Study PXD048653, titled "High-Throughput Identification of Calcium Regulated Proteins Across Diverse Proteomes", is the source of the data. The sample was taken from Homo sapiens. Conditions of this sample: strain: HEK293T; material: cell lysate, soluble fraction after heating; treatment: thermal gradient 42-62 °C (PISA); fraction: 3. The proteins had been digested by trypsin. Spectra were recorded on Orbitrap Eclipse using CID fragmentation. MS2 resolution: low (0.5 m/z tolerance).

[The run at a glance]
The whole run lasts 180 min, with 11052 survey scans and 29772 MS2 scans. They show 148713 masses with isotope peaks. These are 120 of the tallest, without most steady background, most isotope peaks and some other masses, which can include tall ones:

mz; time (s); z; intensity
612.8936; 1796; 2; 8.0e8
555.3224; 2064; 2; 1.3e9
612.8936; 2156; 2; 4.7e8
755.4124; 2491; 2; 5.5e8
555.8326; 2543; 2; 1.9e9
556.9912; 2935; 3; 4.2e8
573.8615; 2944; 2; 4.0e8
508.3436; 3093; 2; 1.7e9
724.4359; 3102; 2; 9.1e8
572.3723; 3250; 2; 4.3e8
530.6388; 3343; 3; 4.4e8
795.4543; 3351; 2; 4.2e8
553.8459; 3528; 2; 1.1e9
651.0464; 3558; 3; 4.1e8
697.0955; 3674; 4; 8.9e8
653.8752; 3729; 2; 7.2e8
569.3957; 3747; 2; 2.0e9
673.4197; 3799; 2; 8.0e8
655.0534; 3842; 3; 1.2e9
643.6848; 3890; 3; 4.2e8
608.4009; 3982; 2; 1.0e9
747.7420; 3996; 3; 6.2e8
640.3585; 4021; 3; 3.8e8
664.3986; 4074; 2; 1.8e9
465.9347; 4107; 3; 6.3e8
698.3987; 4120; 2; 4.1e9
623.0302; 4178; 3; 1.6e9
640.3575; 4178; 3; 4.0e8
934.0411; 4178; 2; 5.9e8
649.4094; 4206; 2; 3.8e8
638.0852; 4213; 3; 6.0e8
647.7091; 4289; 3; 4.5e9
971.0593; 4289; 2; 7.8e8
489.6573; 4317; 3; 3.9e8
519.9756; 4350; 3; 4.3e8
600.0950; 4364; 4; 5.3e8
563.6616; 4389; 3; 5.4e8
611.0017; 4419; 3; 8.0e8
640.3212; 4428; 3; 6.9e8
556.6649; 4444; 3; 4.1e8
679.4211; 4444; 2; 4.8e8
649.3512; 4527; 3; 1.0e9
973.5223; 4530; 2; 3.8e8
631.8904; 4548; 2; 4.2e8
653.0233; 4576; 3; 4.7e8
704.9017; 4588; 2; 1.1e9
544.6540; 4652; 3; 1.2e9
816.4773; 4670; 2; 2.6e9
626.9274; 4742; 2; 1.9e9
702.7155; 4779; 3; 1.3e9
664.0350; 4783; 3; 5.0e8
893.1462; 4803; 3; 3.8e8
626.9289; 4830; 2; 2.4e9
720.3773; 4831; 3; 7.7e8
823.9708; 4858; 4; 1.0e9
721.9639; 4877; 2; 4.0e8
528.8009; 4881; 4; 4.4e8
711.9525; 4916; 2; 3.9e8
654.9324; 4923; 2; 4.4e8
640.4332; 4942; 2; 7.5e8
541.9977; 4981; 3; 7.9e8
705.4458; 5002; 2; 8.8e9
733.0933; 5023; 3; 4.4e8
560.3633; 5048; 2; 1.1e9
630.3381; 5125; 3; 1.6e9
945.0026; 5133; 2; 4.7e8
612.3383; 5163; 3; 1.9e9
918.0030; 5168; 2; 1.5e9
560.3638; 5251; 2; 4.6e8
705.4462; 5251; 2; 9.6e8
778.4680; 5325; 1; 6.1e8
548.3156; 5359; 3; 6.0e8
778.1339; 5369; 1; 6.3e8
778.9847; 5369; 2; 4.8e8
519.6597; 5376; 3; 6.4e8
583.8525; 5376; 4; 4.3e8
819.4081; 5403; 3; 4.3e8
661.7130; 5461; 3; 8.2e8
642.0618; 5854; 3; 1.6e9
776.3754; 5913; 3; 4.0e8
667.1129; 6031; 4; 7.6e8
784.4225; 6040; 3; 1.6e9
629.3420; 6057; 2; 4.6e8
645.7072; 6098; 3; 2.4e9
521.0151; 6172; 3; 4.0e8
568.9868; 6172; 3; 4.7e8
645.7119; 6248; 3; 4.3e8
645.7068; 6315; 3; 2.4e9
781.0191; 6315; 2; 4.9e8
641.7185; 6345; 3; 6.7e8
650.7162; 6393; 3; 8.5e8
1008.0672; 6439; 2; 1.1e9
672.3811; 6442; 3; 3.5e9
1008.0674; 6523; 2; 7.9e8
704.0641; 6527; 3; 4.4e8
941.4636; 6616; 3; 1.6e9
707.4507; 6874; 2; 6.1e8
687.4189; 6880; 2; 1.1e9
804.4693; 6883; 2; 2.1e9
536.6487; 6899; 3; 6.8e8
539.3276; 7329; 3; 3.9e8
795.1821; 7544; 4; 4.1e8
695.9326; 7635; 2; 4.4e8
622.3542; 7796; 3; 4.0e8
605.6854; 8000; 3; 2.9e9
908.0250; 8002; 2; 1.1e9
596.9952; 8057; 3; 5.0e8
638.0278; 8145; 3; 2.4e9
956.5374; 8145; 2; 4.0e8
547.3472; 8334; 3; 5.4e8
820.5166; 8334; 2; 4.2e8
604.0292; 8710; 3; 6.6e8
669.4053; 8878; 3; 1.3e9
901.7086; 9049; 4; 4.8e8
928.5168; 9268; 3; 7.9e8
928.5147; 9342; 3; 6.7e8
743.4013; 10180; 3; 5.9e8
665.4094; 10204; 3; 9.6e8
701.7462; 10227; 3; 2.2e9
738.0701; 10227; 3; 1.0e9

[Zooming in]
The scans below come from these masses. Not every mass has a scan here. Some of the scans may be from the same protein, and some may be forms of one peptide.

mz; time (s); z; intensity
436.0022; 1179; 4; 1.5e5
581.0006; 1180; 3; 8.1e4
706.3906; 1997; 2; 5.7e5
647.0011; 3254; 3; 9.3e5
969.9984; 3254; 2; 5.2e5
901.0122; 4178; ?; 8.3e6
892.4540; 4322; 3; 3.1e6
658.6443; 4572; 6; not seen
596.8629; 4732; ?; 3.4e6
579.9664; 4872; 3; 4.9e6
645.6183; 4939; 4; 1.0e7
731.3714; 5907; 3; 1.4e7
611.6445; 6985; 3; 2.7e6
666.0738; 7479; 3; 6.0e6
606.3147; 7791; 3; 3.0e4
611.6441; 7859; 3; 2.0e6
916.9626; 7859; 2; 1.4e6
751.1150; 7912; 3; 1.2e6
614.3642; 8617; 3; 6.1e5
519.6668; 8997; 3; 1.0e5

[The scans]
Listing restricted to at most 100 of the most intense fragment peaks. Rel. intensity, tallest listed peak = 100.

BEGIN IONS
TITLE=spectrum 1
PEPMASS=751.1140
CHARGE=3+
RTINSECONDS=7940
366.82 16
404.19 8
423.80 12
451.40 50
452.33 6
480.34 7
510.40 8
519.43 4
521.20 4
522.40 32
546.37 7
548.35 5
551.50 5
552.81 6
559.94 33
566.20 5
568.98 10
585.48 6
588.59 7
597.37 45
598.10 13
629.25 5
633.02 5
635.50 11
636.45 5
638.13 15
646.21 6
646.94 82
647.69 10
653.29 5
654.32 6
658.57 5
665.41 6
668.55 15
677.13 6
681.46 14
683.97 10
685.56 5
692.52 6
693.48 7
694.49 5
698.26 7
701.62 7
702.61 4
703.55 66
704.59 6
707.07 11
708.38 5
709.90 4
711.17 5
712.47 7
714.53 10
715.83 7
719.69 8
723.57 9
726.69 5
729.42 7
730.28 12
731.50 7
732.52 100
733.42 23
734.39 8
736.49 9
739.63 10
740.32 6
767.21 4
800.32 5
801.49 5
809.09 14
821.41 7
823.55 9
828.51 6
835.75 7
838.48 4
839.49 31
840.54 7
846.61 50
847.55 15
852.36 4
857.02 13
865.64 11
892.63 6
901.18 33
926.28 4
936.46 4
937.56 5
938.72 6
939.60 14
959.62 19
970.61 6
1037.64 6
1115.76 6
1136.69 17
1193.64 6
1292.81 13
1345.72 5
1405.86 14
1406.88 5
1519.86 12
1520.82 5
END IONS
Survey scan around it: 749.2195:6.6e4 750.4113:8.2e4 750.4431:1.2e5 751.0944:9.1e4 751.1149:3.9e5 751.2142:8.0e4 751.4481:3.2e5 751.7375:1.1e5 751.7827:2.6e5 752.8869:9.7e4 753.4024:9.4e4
Ranking:
#1 [TMTpro]-VFNSSPTVGVINPLAK[TMTpro] (near certain, 99%)
Annotation:
366.82: y4 2+
404.19: b1
423.80: y5 2+
451.40: y1
452.33: y1 isotope
480.34: y6 2+
522.40: y2
551.50: b2
559.94: b8-H2O 2+
568.98: b8 2+
597.37: b9 2+
635.50: y3
636.45: y3 isotope
638.13: b10-H2O 2+
646.94: b10 2+
658.57: y10 2+
665.41: b3
703.55: b11 2+
707.07: y11 2+
714.53: y4-H2O
732.52: y4
733.42: y4 isotope
809.09: b13 2+
839.49: b5
840.54: b5 isotope
846.61: y5
847.55: y5 isotope
865.64: b14 2+
901.18: b15 2+
959.62: y6
1037.64: b7
1115.76: y8
1136.69: b8
1193.64: b9
1292.81: b10
1405.86: b11
1406.88: b11 isotope
1519.86: b12
1520.82: b12 isotope

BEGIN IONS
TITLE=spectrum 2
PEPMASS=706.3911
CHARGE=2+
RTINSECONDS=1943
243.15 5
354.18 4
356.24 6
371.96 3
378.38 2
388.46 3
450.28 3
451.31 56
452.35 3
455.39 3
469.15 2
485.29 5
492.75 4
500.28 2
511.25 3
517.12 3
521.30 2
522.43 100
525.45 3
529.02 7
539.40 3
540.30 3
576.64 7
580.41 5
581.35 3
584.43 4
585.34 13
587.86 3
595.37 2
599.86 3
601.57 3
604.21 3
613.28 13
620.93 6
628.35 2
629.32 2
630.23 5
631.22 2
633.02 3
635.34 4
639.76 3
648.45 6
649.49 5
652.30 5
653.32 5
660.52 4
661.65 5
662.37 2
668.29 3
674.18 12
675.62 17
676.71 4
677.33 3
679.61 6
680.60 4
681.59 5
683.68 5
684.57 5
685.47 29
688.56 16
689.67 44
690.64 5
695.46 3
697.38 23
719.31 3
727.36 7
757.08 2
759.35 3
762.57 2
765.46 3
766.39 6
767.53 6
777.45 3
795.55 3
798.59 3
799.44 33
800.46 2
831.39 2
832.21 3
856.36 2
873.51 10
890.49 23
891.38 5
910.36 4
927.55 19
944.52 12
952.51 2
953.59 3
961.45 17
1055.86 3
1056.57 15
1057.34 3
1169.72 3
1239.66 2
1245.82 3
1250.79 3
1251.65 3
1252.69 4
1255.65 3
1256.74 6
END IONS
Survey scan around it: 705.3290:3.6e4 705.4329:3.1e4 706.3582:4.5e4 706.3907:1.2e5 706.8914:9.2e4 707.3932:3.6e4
Ranking:
#1 IEIEQNYAK[TMTpro] (near certain, 99%)
Annotation:
243.15: b2
356.24: b3
451.31: y1
452.35: y1 isotope
485.29: b4
522.43: y2
585.34: y7 2+ or a5
595.37: b5-H2O
613.28: b5
685.47: y3
697.38: p-H2O 2+
727.36: b6
799.44: y4
800.46: y4 isotope
873.51: b7-NH3
890.49: b7
891.38: b7 isotope
927.55: y5
944.52: b8-NH3
961.45: b8
1056.57: y6
1169.72: y7

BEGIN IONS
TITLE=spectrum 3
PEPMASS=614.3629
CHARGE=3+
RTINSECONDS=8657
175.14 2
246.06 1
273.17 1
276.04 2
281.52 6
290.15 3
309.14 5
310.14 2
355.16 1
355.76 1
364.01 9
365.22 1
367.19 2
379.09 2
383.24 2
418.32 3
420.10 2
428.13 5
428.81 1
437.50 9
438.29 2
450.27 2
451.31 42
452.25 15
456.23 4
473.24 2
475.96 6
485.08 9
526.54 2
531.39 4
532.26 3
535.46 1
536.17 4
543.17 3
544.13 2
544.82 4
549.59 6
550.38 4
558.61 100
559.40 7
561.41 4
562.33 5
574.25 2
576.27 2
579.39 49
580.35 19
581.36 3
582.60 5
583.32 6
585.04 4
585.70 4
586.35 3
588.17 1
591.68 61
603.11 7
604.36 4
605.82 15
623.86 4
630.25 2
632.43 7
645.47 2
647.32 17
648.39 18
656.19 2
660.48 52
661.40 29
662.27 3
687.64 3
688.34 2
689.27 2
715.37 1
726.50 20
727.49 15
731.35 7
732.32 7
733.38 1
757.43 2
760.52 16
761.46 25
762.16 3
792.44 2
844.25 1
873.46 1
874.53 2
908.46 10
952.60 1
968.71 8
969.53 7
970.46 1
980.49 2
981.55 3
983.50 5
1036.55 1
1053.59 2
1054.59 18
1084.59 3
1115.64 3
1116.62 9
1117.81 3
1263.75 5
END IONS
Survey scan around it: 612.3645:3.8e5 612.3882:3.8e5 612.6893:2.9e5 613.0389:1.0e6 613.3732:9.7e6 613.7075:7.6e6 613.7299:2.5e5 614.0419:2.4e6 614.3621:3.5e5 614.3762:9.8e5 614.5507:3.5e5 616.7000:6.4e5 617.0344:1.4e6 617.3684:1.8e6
Ranking:
#1 [TMTpro]-LLEPPNFFQK[TMTpro] (near certain, 99%)
Annotation:
364.01: y3 2+
418.32: b1
437.50: y4 2+
451.31: y1
452.25: y1 isotope
485.08: b6 2+
531.39: b2
558.61: b7 2+
561.41: y2-H2O
579.39: y2
580.35: y2 isotope
591.68: y7 2+
647.32: y8-NH3 2+ or y8-H2O 2+
660.48: b3
661.40: b3 isotope
726.50: y3
968.71: b6
969.53: b6 isotope
1084.59: y6
1115.64: b7

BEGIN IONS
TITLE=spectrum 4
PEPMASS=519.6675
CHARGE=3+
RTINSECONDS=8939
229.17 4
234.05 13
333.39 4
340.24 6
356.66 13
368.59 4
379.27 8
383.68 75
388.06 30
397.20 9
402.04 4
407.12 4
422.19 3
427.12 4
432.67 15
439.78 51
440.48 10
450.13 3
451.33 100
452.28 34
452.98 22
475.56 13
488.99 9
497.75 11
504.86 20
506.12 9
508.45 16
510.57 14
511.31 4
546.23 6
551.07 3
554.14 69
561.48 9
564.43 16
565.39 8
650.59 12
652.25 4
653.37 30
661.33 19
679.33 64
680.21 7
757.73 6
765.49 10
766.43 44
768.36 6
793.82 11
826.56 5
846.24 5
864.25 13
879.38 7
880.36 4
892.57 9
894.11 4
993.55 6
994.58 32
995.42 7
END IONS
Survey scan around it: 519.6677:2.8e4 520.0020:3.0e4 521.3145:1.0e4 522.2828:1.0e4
Ranking:
#1 [TMTpro]-LAYLIDIK[TMTpro] (near certain, 99%)
Annotation:
340.24: y3 2+
383.68: b4 2+
397.20: y4 2+
439.78: b5 2+
451.33: y1
452.28: y1 isotope
497.75: b6 2+
554.14: b7 2+
561.48: y7-H2O 2+
564.43: y2
652.25: b3
661.33: y3-H2O
679.33: y3
680.21: y3 isotope
765.49: b4
993.55: b6

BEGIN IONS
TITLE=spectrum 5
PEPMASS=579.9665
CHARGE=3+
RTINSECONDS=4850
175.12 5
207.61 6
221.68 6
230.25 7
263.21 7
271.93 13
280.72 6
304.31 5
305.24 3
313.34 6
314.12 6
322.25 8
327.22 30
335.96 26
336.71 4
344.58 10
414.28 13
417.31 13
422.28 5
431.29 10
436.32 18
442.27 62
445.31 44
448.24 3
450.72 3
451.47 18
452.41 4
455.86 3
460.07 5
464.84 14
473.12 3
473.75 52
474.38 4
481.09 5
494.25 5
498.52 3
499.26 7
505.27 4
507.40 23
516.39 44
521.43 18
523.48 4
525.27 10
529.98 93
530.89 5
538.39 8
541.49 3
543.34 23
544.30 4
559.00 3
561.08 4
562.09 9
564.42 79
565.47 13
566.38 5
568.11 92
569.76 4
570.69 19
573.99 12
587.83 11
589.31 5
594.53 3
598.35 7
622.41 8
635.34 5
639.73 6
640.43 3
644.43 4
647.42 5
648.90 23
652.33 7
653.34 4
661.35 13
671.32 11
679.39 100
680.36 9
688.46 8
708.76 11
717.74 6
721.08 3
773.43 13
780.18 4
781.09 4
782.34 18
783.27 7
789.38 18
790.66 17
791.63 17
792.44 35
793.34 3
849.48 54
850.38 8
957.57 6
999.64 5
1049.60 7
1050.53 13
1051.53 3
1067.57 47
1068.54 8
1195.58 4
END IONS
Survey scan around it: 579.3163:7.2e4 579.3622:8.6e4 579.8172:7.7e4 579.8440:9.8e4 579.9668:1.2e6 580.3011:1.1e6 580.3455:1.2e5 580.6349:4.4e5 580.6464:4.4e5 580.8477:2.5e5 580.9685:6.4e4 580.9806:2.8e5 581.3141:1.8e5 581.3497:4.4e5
Ranking:
#1 [TMTpro]-HTQW[Dioxidation]GIDFLER (very likely, 90%)
Annotation:
175.12: y1
221.68: b1 2+
304.31: y2
414.28: a1
417.31: y3
442.27: b1
445.31: b4 2+
464.84: b5-H2O 2+
473.75: b5 2+
521.43: b6-H2O 2+
525.27: b2-H2O or y8-H2O 2+
543.34: b2
544.30: b2 isotope
564.42: y4
565.47: y4 isotope
573.99: p-H2O 3+
587.83: b7 2+
598.35: y9 2+
648.90: y10 2+
661.35: b8 2+ or y5-H2O
671.32: b3
679.39: y5
680.36: y5 isotope
773.43: b10-H2O 2+
782.34: b10 2+
792.44: y6
793.34: y6 isotope
849.48: y7
850.38: y7 isotope
1050.53: y8-NH3
1051.53: y8-NH3 isotope
1067.57: y8
1068.54: y8 isotope
1195.58: y9

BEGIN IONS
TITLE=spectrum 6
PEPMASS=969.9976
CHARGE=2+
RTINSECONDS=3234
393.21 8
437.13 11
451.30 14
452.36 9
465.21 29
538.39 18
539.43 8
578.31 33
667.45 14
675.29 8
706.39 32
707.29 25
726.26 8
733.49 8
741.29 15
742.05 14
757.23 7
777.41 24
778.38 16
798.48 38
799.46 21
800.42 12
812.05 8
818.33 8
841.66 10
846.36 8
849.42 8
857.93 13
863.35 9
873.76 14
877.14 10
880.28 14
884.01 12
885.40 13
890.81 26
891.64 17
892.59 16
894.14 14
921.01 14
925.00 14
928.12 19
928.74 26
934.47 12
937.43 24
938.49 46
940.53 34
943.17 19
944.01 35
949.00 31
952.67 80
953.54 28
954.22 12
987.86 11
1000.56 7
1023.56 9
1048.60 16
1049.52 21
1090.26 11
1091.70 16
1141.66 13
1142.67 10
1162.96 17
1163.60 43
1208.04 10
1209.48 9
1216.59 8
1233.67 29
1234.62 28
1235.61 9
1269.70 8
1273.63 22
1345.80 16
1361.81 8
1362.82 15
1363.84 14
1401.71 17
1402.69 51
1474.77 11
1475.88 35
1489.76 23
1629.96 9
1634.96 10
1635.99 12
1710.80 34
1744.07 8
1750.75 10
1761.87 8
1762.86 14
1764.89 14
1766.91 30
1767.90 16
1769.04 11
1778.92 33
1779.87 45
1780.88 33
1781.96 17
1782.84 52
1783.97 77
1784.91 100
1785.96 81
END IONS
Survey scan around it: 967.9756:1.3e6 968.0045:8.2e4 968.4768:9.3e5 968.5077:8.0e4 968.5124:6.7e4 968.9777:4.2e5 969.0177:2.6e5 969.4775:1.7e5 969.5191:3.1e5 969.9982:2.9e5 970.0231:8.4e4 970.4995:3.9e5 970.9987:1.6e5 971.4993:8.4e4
Ranking:
#1 [TMTpro]-C[Carbamidomethyl]LQANSYMESK[TMTpro] (near certain, 99%)
Annotation:
451.30: y1
465.21: b1
538.39: y2
539.43: y2 isotope
578.31: b2
667.45: y3
706.39: b3
777.41: b4
798.48: y4
799.46: y4 isotope
1048.60: y6
1141.66: b7
1142.67: b7 isotope
1216.59: y8-NH3
1233.67: y8
1234.62: y8 isotope
1361.81: y9
1401.71: b9
1474.77: y10

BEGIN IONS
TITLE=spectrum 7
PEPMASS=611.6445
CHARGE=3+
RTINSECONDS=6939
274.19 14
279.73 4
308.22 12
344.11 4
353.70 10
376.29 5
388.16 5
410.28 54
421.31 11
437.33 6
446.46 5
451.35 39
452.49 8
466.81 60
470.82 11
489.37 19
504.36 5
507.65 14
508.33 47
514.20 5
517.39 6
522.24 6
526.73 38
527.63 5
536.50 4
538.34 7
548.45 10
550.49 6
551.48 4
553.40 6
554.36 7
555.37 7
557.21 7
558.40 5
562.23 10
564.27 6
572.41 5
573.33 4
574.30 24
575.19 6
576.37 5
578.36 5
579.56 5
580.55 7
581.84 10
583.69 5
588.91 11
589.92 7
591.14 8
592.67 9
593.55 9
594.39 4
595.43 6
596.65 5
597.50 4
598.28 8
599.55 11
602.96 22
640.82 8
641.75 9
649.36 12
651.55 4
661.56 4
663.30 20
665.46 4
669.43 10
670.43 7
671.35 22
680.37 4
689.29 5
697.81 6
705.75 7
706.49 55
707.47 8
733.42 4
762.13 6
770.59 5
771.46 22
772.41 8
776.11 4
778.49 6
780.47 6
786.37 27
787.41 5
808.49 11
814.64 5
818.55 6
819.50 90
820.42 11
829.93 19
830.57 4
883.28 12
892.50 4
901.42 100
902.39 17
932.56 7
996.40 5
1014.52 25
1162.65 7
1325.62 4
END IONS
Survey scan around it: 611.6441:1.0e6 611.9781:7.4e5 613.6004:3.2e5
Ranking:
#1 [TMTpro]-AIC[Carbamidomethyl]GLIDDYSM[Oxidation]VR (near certain, 99%)
Annotation:
274.19: y2
353.70: b4 2+
376.29: b1
410.28: b5 2+
421.31: y3
451.35: y7 2+
466.81: b6 2+
489.37: b2
507.65: y8 2+
508.33: y4
564.27: y9 2+
581.84: b8 2+
592.67: y10 2+
649.36: b3
663.30: b9 2+
671.35: y5
706.49: b4
707.47: b4 isotope
771.46: b11-H2O 2+
780.47: b11 2+
786.37: y6
787.41: y6 isotope
819.50: b5
820.42: b5 isotope
829.93: b12 2+
901.42: y7
902.39: y7 isotope
932.56: b6
1014.52: y8
1162.65: b8
1325.62: b9

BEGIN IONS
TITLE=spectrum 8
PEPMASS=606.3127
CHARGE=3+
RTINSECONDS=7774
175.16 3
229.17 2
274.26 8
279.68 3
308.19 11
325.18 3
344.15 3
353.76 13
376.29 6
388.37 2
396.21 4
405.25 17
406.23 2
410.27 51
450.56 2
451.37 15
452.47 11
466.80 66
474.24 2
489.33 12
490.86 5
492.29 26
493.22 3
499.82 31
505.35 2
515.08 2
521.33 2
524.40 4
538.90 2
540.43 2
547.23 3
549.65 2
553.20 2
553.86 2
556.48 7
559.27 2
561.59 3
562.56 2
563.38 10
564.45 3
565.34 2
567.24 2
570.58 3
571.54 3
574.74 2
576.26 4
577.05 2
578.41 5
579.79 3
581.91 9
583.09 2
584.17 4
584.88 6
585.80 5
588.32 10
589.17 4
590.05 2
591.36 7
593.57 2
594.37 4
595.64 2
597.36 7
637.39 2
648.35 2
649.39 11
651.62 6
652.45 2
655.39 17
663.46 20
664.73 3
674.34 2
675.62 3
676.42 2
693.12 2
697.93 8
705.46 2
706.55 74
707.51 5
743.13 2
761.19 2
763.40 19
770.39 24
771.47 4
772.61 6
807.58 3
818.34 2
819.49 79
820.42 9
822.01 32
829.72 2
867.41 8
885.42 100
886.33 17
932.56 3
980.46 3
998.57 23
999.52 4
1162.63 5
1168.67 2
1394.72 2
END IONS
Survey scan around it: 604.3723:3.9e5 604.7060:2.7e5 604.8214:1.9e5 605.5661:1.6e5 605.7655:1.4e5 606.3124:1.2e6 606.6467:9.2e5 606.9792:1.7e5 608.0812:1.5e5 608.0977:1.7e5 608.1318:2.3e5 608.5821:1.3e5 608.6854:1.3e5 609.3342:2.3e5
Relative to scan 7, the neutral mass is about 16.00 Da lighter. Recurring here: that scan's b5, b5 2+, b6, b6 2+, b8, b8 2+, b9 2+ and y2. Shifted by that mass, divided by the ion's charge: scan 7's b12 2+ to 822.01, y3 to 405.25, y4 to 492.29, y5 to 655.39, y6 to 770.39.
Ranking:
#1 [TMTpro]-AIC[Carbamidomethyl]GLIDDYSMVR (near certain, 99%)
Annotation:
175.16: y1
274.26: y2
353.76: b4 2+
376.29: b1
405.25: y3
406.23: y3 isotope
410.27: b5 2+
466.80: b6 2+
489.33: b2
492.29: y4
493.22: y4 isotope
499.82: y8 2+
524.40: b7 2+
556.48: y9 2+
581.91: b8 2+
584.88: y10 2+
637.39: y5-H2O
649.39: b3
655.39: y5
663.46: b9 2+
697.93: b10-H2O 2+
706.55: b4
707.51: b4 isotope
763.40: b11-H2O 2+
770.39: y6
771.47: y6 isotope
819.49: b5
820.42: b5 isotope
822.01: b12 2+
867.41: y7-H2O
885.42: y7
886.33: y7 isotope
932.56: b6
980.46: y8-H2O
998.57: y8
999.52: y8 isotope
1162.63: b8
1168.67: y10

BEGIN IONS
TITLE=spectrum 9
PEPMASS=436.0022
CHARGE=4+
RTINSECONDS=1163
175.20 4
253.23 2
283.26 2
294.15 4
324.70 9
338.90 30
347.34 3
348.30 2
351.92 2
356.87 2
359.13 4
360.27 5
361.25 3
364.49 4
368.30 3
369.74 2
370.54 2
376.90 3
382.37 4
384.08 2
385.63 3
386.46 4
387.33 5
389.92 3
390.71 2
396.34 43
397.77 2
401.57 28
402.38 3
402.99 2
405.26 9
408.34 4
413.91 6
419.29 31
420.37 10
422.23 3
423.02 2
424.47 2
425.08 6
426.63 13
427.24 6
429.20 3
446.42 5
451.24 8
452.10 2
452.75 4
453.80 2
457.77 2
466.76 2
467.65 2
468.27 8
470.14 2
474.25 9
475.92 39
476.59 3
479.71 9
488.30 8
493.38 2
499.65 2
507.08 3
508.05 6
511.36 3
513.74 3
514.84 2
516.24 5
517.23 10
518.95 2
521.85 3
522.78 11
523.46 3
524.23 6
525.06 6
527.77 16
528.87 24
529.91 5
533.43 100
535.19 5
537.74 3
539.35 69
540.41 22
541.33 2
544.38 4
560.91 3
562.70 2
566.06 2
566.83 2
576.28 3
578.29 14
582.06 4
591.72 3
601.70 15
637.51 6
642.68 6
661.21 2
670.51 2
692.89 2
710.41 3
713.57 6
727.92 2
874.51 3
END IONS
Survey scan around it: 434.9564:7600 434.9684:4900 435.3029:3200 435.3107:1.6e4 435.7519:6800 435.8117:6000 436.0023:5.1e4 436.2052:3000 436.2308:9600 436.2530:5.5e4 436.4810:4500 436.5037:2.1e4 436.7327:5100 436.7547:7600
Ranking:
#1 [TMTpro]-YAHDLK[TMTpro]TER (near certain, 99%)
Annotation:
175.20: y1
338.90: b3 2+
396.34: b4 2+
405.26: y3
419.29: y4 2+
468.27: b1
475.92: y5 2+
533.43: y6 2+
539.35: b2
540.41: b2 isotope
601.70: y7 2+

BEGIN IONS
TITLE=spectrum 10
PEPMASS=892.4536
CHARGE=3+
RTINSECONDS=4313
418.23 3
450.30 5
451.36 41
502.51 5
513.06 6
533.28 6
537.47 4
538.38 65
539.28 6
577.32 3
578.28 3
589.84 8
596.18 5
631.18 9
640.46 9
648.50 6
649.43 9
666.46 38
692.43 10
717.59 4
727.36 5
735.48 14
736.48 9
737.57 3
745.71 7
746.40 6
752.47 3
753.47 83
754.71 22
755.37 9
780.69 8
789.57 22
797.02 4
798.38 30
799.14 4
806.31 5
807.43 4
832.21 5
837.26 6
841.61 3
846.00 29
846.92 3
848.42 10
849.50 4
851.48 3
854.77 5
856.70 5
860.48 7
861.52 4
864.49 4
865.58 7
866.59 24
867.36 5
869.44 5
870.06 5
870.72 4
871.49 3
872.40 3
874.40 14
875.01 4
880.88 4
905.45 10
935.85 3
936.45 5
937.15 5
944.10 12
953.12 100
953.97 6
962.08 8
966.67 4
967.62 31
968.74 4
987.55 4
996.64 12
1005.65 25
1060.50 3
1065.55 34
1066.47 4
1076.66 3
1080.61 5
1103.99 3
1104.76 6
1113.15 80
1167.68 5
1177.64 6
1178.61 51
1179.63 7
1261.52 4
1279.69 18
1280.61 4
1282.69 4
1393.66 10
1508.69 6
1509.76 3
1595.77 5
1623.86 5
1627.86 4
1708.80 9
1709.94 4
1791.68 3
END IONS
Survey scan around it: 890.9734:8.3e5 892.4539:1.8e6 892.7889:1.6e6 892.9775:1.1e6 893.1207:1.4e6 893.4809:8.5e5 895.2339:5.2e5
Ranking:
#1 [TMTpro]-NSADDEELTNDSLTLSQSK[TMTpro] (near certain, 99%)
Annotation:
451.36: y1
538.38: y2
539.28: y2 isotope
577.32: b3
589.84: b8 2+
640.46: b9 2+
648.50: y3-H2O
649.43: y3-NH3
666.46: y3
692.43: b4
735.48: y4-H2O
753.47: y4
789.57: b12-H2O 2+
798.38: b12 2+
846.00: b13-H2O 2+
866.59: y5
870.72: y13 2+
905.45: b14 2+
936.45: b6
953.12: b15-H2O 2+
962.08: b15 2+
967.62: y6
968.74: y6 isotope
996.64: b16-H2O 2+
1005.65: b16 2+
1065.55: b7
1066.47: b7 isotope
1080.61: y7
1113.15: b18 2+
1167.68: y8
1178.61: b8
1179.63: b8 isotope
1279.69: b9
1280.61: b9 isotope
1282.69: y9
1393.66: b10
1508.69: b11
1509.76: b11 isotope
1595.77: b12
1708.80: b13
1709.94: b13 isotope

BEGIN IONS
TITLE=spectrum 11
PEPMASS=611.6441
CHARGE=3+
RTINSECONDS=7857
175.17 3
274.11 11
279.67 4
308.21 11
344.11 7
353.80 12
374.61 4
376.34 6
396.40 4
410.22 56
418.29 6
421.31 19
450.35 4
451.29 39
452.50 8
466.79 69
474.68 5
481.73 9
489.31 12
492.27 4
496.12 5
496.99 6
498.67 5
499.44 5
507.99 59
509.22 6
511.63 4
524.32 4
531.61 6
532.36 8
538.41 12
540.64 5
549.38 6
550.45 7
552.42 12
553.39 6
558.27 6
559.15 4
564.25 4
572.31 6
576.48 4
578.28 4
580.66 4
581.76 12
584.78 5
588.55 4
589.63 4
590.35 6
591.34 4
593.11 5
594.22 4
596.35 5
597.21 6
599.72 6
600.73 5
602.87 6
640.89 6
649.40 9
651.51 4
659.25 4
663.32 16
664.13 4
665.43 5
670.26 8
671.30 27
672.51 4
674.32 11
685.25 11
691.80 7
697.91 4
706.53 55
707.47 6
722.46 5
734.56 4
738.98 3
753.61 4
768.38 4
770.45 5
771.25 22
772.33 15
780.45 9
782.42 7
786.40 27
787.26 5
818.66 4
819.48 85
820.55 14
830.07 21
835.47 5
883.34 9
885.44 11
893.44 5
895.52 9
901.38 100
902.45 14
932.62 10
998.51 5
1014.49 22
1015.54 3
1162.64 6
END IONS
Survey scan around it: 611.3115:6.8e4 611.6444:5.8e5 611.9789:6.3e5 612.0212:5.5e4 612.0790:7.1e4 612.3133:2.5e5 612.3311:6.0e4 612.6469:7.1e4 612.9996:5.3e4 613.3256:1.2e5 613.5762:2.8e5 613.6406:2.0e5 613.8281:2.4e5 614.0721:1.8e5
Same precursor as scan 7, but 15 min later. The peaks in common include scan 7's y3, y5, y6, y7, y7 2+, y8, y8 2+ and y9 2+.
Ranking:
#1 [TMTpro]-AIC[Carbamidomethyl]GLIDDYSM[Oxidation]VR (near certain, 99%)
Annotation:
175.17: y1
274.11: y2
353.80: b4 2+
376.34: b1
410.22: b5 2+
421.31: y3
451.29: y7 2+
466.79: b6 2+
489.31: b2
507.99: y8 2+
524.32: b7 2+
564.25: y9 2+
581.76: b8 2+
649.40: b3
663.32: b9 2+
671.30: y5
706.53: b4
707.47: b4 isotope
780.45: b11 2+
786.40: y6
787.26: y6 isotope
819.48: b5
820.55: b5 isotope
830.07: b12 2+
883.34: y7-H2O
901.38: y7
902.45: y7 isotope
932.62: b6
1014.49: y8
1015.54: y8 isotope
1162.64: b8

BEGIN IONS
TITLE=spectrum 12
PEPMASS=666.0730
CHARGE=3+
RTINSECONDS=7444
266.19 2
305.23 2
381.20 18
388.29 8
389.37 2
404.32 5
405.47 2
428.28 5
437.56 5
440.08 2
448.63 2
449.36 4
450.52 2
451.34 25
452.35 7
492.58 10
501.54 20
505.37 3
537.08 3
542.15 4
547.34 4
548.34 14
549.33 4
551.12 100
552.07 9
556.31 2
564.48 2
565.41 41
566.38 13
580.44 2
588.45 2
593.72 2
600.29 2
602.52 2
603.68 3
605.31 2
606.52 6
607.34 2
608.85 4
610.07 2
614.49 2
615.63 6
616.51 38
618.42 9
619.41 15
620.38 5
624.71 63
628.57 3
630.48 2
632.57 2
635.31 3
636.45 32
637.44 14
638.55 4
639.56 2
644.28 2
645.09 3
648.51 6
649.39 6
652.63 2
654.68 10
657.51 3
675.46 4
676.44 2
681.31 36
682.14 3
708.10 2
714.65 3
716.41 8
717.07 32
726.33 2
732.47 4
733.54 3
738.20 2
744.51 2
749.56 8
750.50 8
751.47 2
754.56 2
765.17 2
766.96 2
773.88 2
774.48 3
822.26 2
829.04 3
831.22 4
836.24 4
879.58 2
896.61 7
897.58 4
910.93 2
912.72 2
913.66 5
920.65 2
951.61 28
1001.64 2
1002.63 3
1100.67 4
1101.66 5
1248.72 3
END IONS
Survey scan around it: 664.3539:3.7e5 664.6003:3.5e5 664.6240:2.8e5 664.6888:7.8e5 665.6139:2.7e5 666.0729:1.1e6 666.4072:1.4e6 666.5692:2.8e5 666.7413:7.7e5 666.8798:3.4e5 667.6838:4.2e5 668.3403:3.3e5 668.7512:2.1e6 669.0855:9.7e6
Ranking:
#1 [TMTpro]-VTLGPTQVFLANK[TMTpro] (near certain, 99%)
Annotation:
404.32: b1
405.47: b1 isotope
451.34: y1
452.35: y1 isotope
492.58: b7-H2O 2+
501.54: b7 2+
505.37: b2
548.34: y2-NH3
549.33: y2-NH3 isotope
551.12: b8 2+
565.41: y2
566.38: y2 isotope
618.42: b3
619.41: y3-NH3
620.38: y3-NH3 isotope
624.71: b9 2+
636.45: y3
637.44: y3 isotope
657.51: b4-H2O
675.46: b4
676.44: b4 isotope
681.31: b10 2+
732.47: y4-NH3
749.56: y4
879.58: y5-NH3
896.61: y5
897.58: y5 isotope
1001.64: b7
1100.67: b8

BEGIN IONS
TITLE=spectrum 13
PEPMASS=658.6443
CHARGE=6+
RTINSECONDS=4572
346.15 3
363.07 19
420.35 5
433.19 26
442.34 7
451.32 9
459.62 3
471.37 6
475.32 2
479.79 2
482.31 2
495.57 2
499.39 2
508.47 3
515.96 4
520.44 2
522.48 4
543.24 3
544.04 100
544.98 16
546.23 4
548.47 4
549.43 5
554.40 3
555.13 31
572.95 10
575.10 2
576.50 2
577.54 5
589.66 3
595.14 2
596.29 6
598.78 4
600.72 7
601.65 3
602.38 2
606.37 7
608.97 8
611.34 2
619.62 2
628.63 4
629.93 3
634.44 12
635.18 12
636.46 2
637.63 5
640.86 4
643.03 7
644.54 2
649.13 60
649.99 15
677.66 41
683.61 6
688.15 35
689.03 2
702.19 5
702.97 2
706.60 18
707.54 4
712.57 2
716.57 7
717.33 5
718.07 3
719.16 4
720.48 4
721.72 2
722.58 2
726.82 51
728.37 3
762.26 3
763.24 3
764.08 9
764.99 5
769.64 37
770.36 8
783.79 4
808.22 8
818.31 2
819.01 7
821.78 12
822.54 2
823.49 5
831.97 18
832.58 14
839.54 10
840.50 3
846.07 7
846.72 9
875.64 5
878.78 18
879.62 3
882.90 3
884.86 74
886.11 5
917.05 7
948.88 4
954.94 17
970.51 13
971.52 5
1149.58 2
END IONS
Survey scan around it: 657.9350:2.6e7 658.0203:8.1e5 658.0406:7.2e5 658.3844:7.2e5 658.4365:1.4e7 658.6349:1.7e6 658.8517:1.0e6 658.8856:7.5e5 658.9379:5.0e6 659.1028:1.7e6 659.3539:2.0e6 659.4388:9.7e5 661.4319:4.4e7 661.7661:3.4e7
Ranking:
#1 [TMTpro]-GPPQQHGHHNEFDDEFEDDDPLPAIGHC[Carbamidomethyl]K[TMTpro] (near certain, 98%)
Annotation:
451.32: y1
544.04: y7 2+
611.34: y2
649.13: y9 2+
677.66: b15 3+
706.60: y10 2+
726.82: b16 3+
764.08: y11 2+
769.64: b17 3+
821.78: y12 2+

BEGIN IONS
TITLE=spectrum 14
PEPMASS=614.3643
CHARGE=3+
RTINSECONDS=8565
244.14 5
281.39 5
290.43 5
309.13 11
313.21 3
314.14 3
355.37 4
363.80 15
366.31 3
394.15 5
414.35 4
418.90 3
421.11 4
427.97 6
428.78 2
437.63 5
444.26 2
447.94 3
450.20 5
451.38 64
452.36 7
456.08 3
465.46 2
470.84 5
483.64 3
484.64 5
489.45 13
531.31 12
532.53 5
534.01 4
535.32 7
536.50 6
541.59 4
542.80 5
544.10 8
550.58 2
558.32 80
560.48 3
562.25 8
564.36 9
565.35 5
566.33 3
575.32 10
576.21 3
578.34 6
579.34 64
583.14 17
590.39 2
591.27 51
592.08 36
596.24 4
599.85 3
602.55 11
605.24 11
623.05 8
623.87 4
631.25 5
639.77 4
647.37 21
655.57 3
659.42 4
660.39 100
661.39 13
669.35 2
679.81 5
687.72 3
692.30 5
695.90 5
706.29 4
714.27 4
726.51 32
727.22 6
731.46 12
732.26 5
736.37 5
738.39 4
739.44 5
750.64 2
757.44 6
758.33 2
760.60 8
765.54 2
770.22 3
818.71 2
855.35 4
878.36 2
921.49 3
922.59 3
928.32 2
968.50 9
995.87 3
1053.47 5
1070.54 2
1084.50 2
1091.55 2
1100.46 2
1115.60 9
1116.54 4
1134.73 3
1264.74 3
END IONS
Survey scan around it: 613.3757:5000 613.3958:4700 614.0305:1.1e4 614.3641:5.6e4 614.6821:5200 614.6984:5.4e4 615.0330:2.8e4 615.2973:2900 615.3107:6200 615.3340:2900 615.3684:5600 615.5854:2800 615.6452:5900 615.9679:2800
Same precursor as scan 3, but 2 min earlier. Recurring here: scan 3's b7, b7 2+, y1, y2, y3, y3 2+, y6 and y7 2+.
Ranking:
#1 [TMTpro]-LLEPPNFFQK[TMTpro] (near certain, 99%)
Annotation:
363.80: y3 2+
451.38: y1
452.36: y1 isotope
531.31: b2
542.80: y6 2+
558.32: b7 2+
562.25: y2-NH3
579.34: y2
591.27: y7 2+
623.05: b8-H2O 2+
660.39: b3
661.39: b3 isotope
726.51: y3
739.44: b4-H2O
757.44: b4
758.33: b4 isotope
968.50: b6
1084.50: y6
1115.60: b7
1116.54: b7 isotope

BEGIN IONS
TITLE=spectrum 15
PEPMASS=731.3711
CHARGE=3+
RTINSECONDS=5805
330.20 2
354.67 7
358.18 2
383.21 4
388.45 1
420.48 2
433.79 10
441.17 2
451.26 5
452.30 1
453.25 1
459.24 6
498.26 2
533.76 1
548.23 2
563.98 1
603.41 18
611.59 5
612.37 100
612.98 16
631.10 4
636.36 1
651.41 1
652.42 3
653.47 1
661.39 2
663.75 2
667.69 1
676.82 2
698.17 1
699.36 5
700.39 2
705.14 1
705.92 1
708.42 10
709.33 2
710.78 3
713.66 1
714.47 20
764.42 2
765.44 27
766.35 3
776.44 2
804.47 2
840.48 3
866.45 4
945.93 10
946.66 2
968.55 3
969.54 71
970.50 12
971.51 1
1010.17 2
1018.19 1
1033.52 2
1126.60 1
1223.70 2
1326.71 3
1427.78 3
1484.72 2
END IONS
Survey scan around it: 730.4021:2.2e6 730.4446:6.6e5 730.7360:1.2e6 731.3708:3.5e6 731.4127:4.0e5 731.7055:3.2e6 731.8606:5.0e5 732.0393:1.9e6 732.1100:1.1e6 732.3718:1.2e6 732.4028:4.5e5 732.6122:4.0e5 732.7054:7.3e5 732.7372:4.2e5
Ranking: no reliable match

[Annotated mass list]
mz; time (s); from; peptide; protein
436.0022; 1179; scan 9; [TMTpro]-YAHDLK[TMTpro]TER; FNBP1L
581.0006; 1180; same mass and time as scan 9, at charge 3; [TMTpro]-YAHDLK[TMTpro]TER; FNBP1L
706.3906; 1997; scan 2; IEIEQNYAK[TMTpro]; FNBP1L
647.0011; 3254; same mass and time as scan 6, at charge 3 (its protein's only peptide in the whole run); [TMTpro]-C[Carbamidomethyl]LQANSYMESK[TMTpro]; CMC4 (rests on one peptide)
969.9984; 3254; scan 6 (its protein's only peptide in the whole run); [TMTpro]-C[Carbamidomethyl]LQANSYMESK[TMTpro]; CMC4 (rests on one peptide)
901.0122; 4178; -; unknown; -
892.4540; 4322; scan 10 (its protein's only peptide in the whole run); [TMTpro]-NSADDEELTNDSLTLSQSK[TMTpro]; PHF14 (rests on one peptide)
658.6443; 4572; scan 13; [TMTpro]-GPPQQHGHHNEFDDEFEDDDPLPAIGHC[Carbamidomethyl]K[TMTpro]; FNBP1L
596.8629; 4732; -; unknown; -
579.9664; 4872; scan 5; [TMTpro]-HTQW[Dioxidation]GIDFLER; FNBP1L
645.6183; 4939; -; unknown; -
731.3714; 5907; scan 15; unknown; -
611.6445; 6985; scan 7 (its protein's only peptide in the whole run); [TMTpro]-AIC[Carbamidomethyl]GLIDDYSM[Oxidation]VR; GPN3 (rests on one peptide)
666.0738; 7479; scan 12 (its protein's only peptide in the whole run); [TMTpro]-VTLGPTQVFLANK[TMTpro]; MGA (rests on one peptide)
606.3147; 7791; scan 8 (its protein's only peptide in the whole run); [TMTpro]-AIC[Carbamidomethyl]GLIDDYSMVR; GPN3 (rests on one peptide)
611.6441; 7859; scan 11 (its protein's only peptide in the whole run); [TMTpro]-AIC[Carbamidomethyl]GLIDDYSM[Oxidation]VR; GPN3 (rests on one peptide)
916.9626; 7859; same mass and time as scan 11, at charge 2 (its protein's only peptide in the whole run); [TMTpro]-AIC[Carbamidomethyl]GLIDDYSM[Oxidation]VR; GPN3 (rests on one peptide)
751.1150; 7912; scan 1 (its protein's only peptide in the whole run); [TMTpro]-VFNSSPTVGVINPLAK[TMTpro]; FAM184A (rests on one peptide)
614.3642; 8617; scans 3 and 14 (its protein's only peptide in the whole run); [TMTpro]-LLEPPNFFQK[TMTpro]; PAPOLG (rests on one peptide)
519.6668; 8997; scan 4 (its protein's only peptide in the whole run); [TMTpro]-LAYLIDIK[TMTpro]; IFT172 (rests on one peptide)

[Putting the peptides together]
- Scans 2, 5, 9 and 13: 4 peptides of Formin-binding protein 1-like (FNBP1L, Q5T0N5). These scans cover residues 17-27, 36-44, 104-112 and 516-544 of its 605 residues.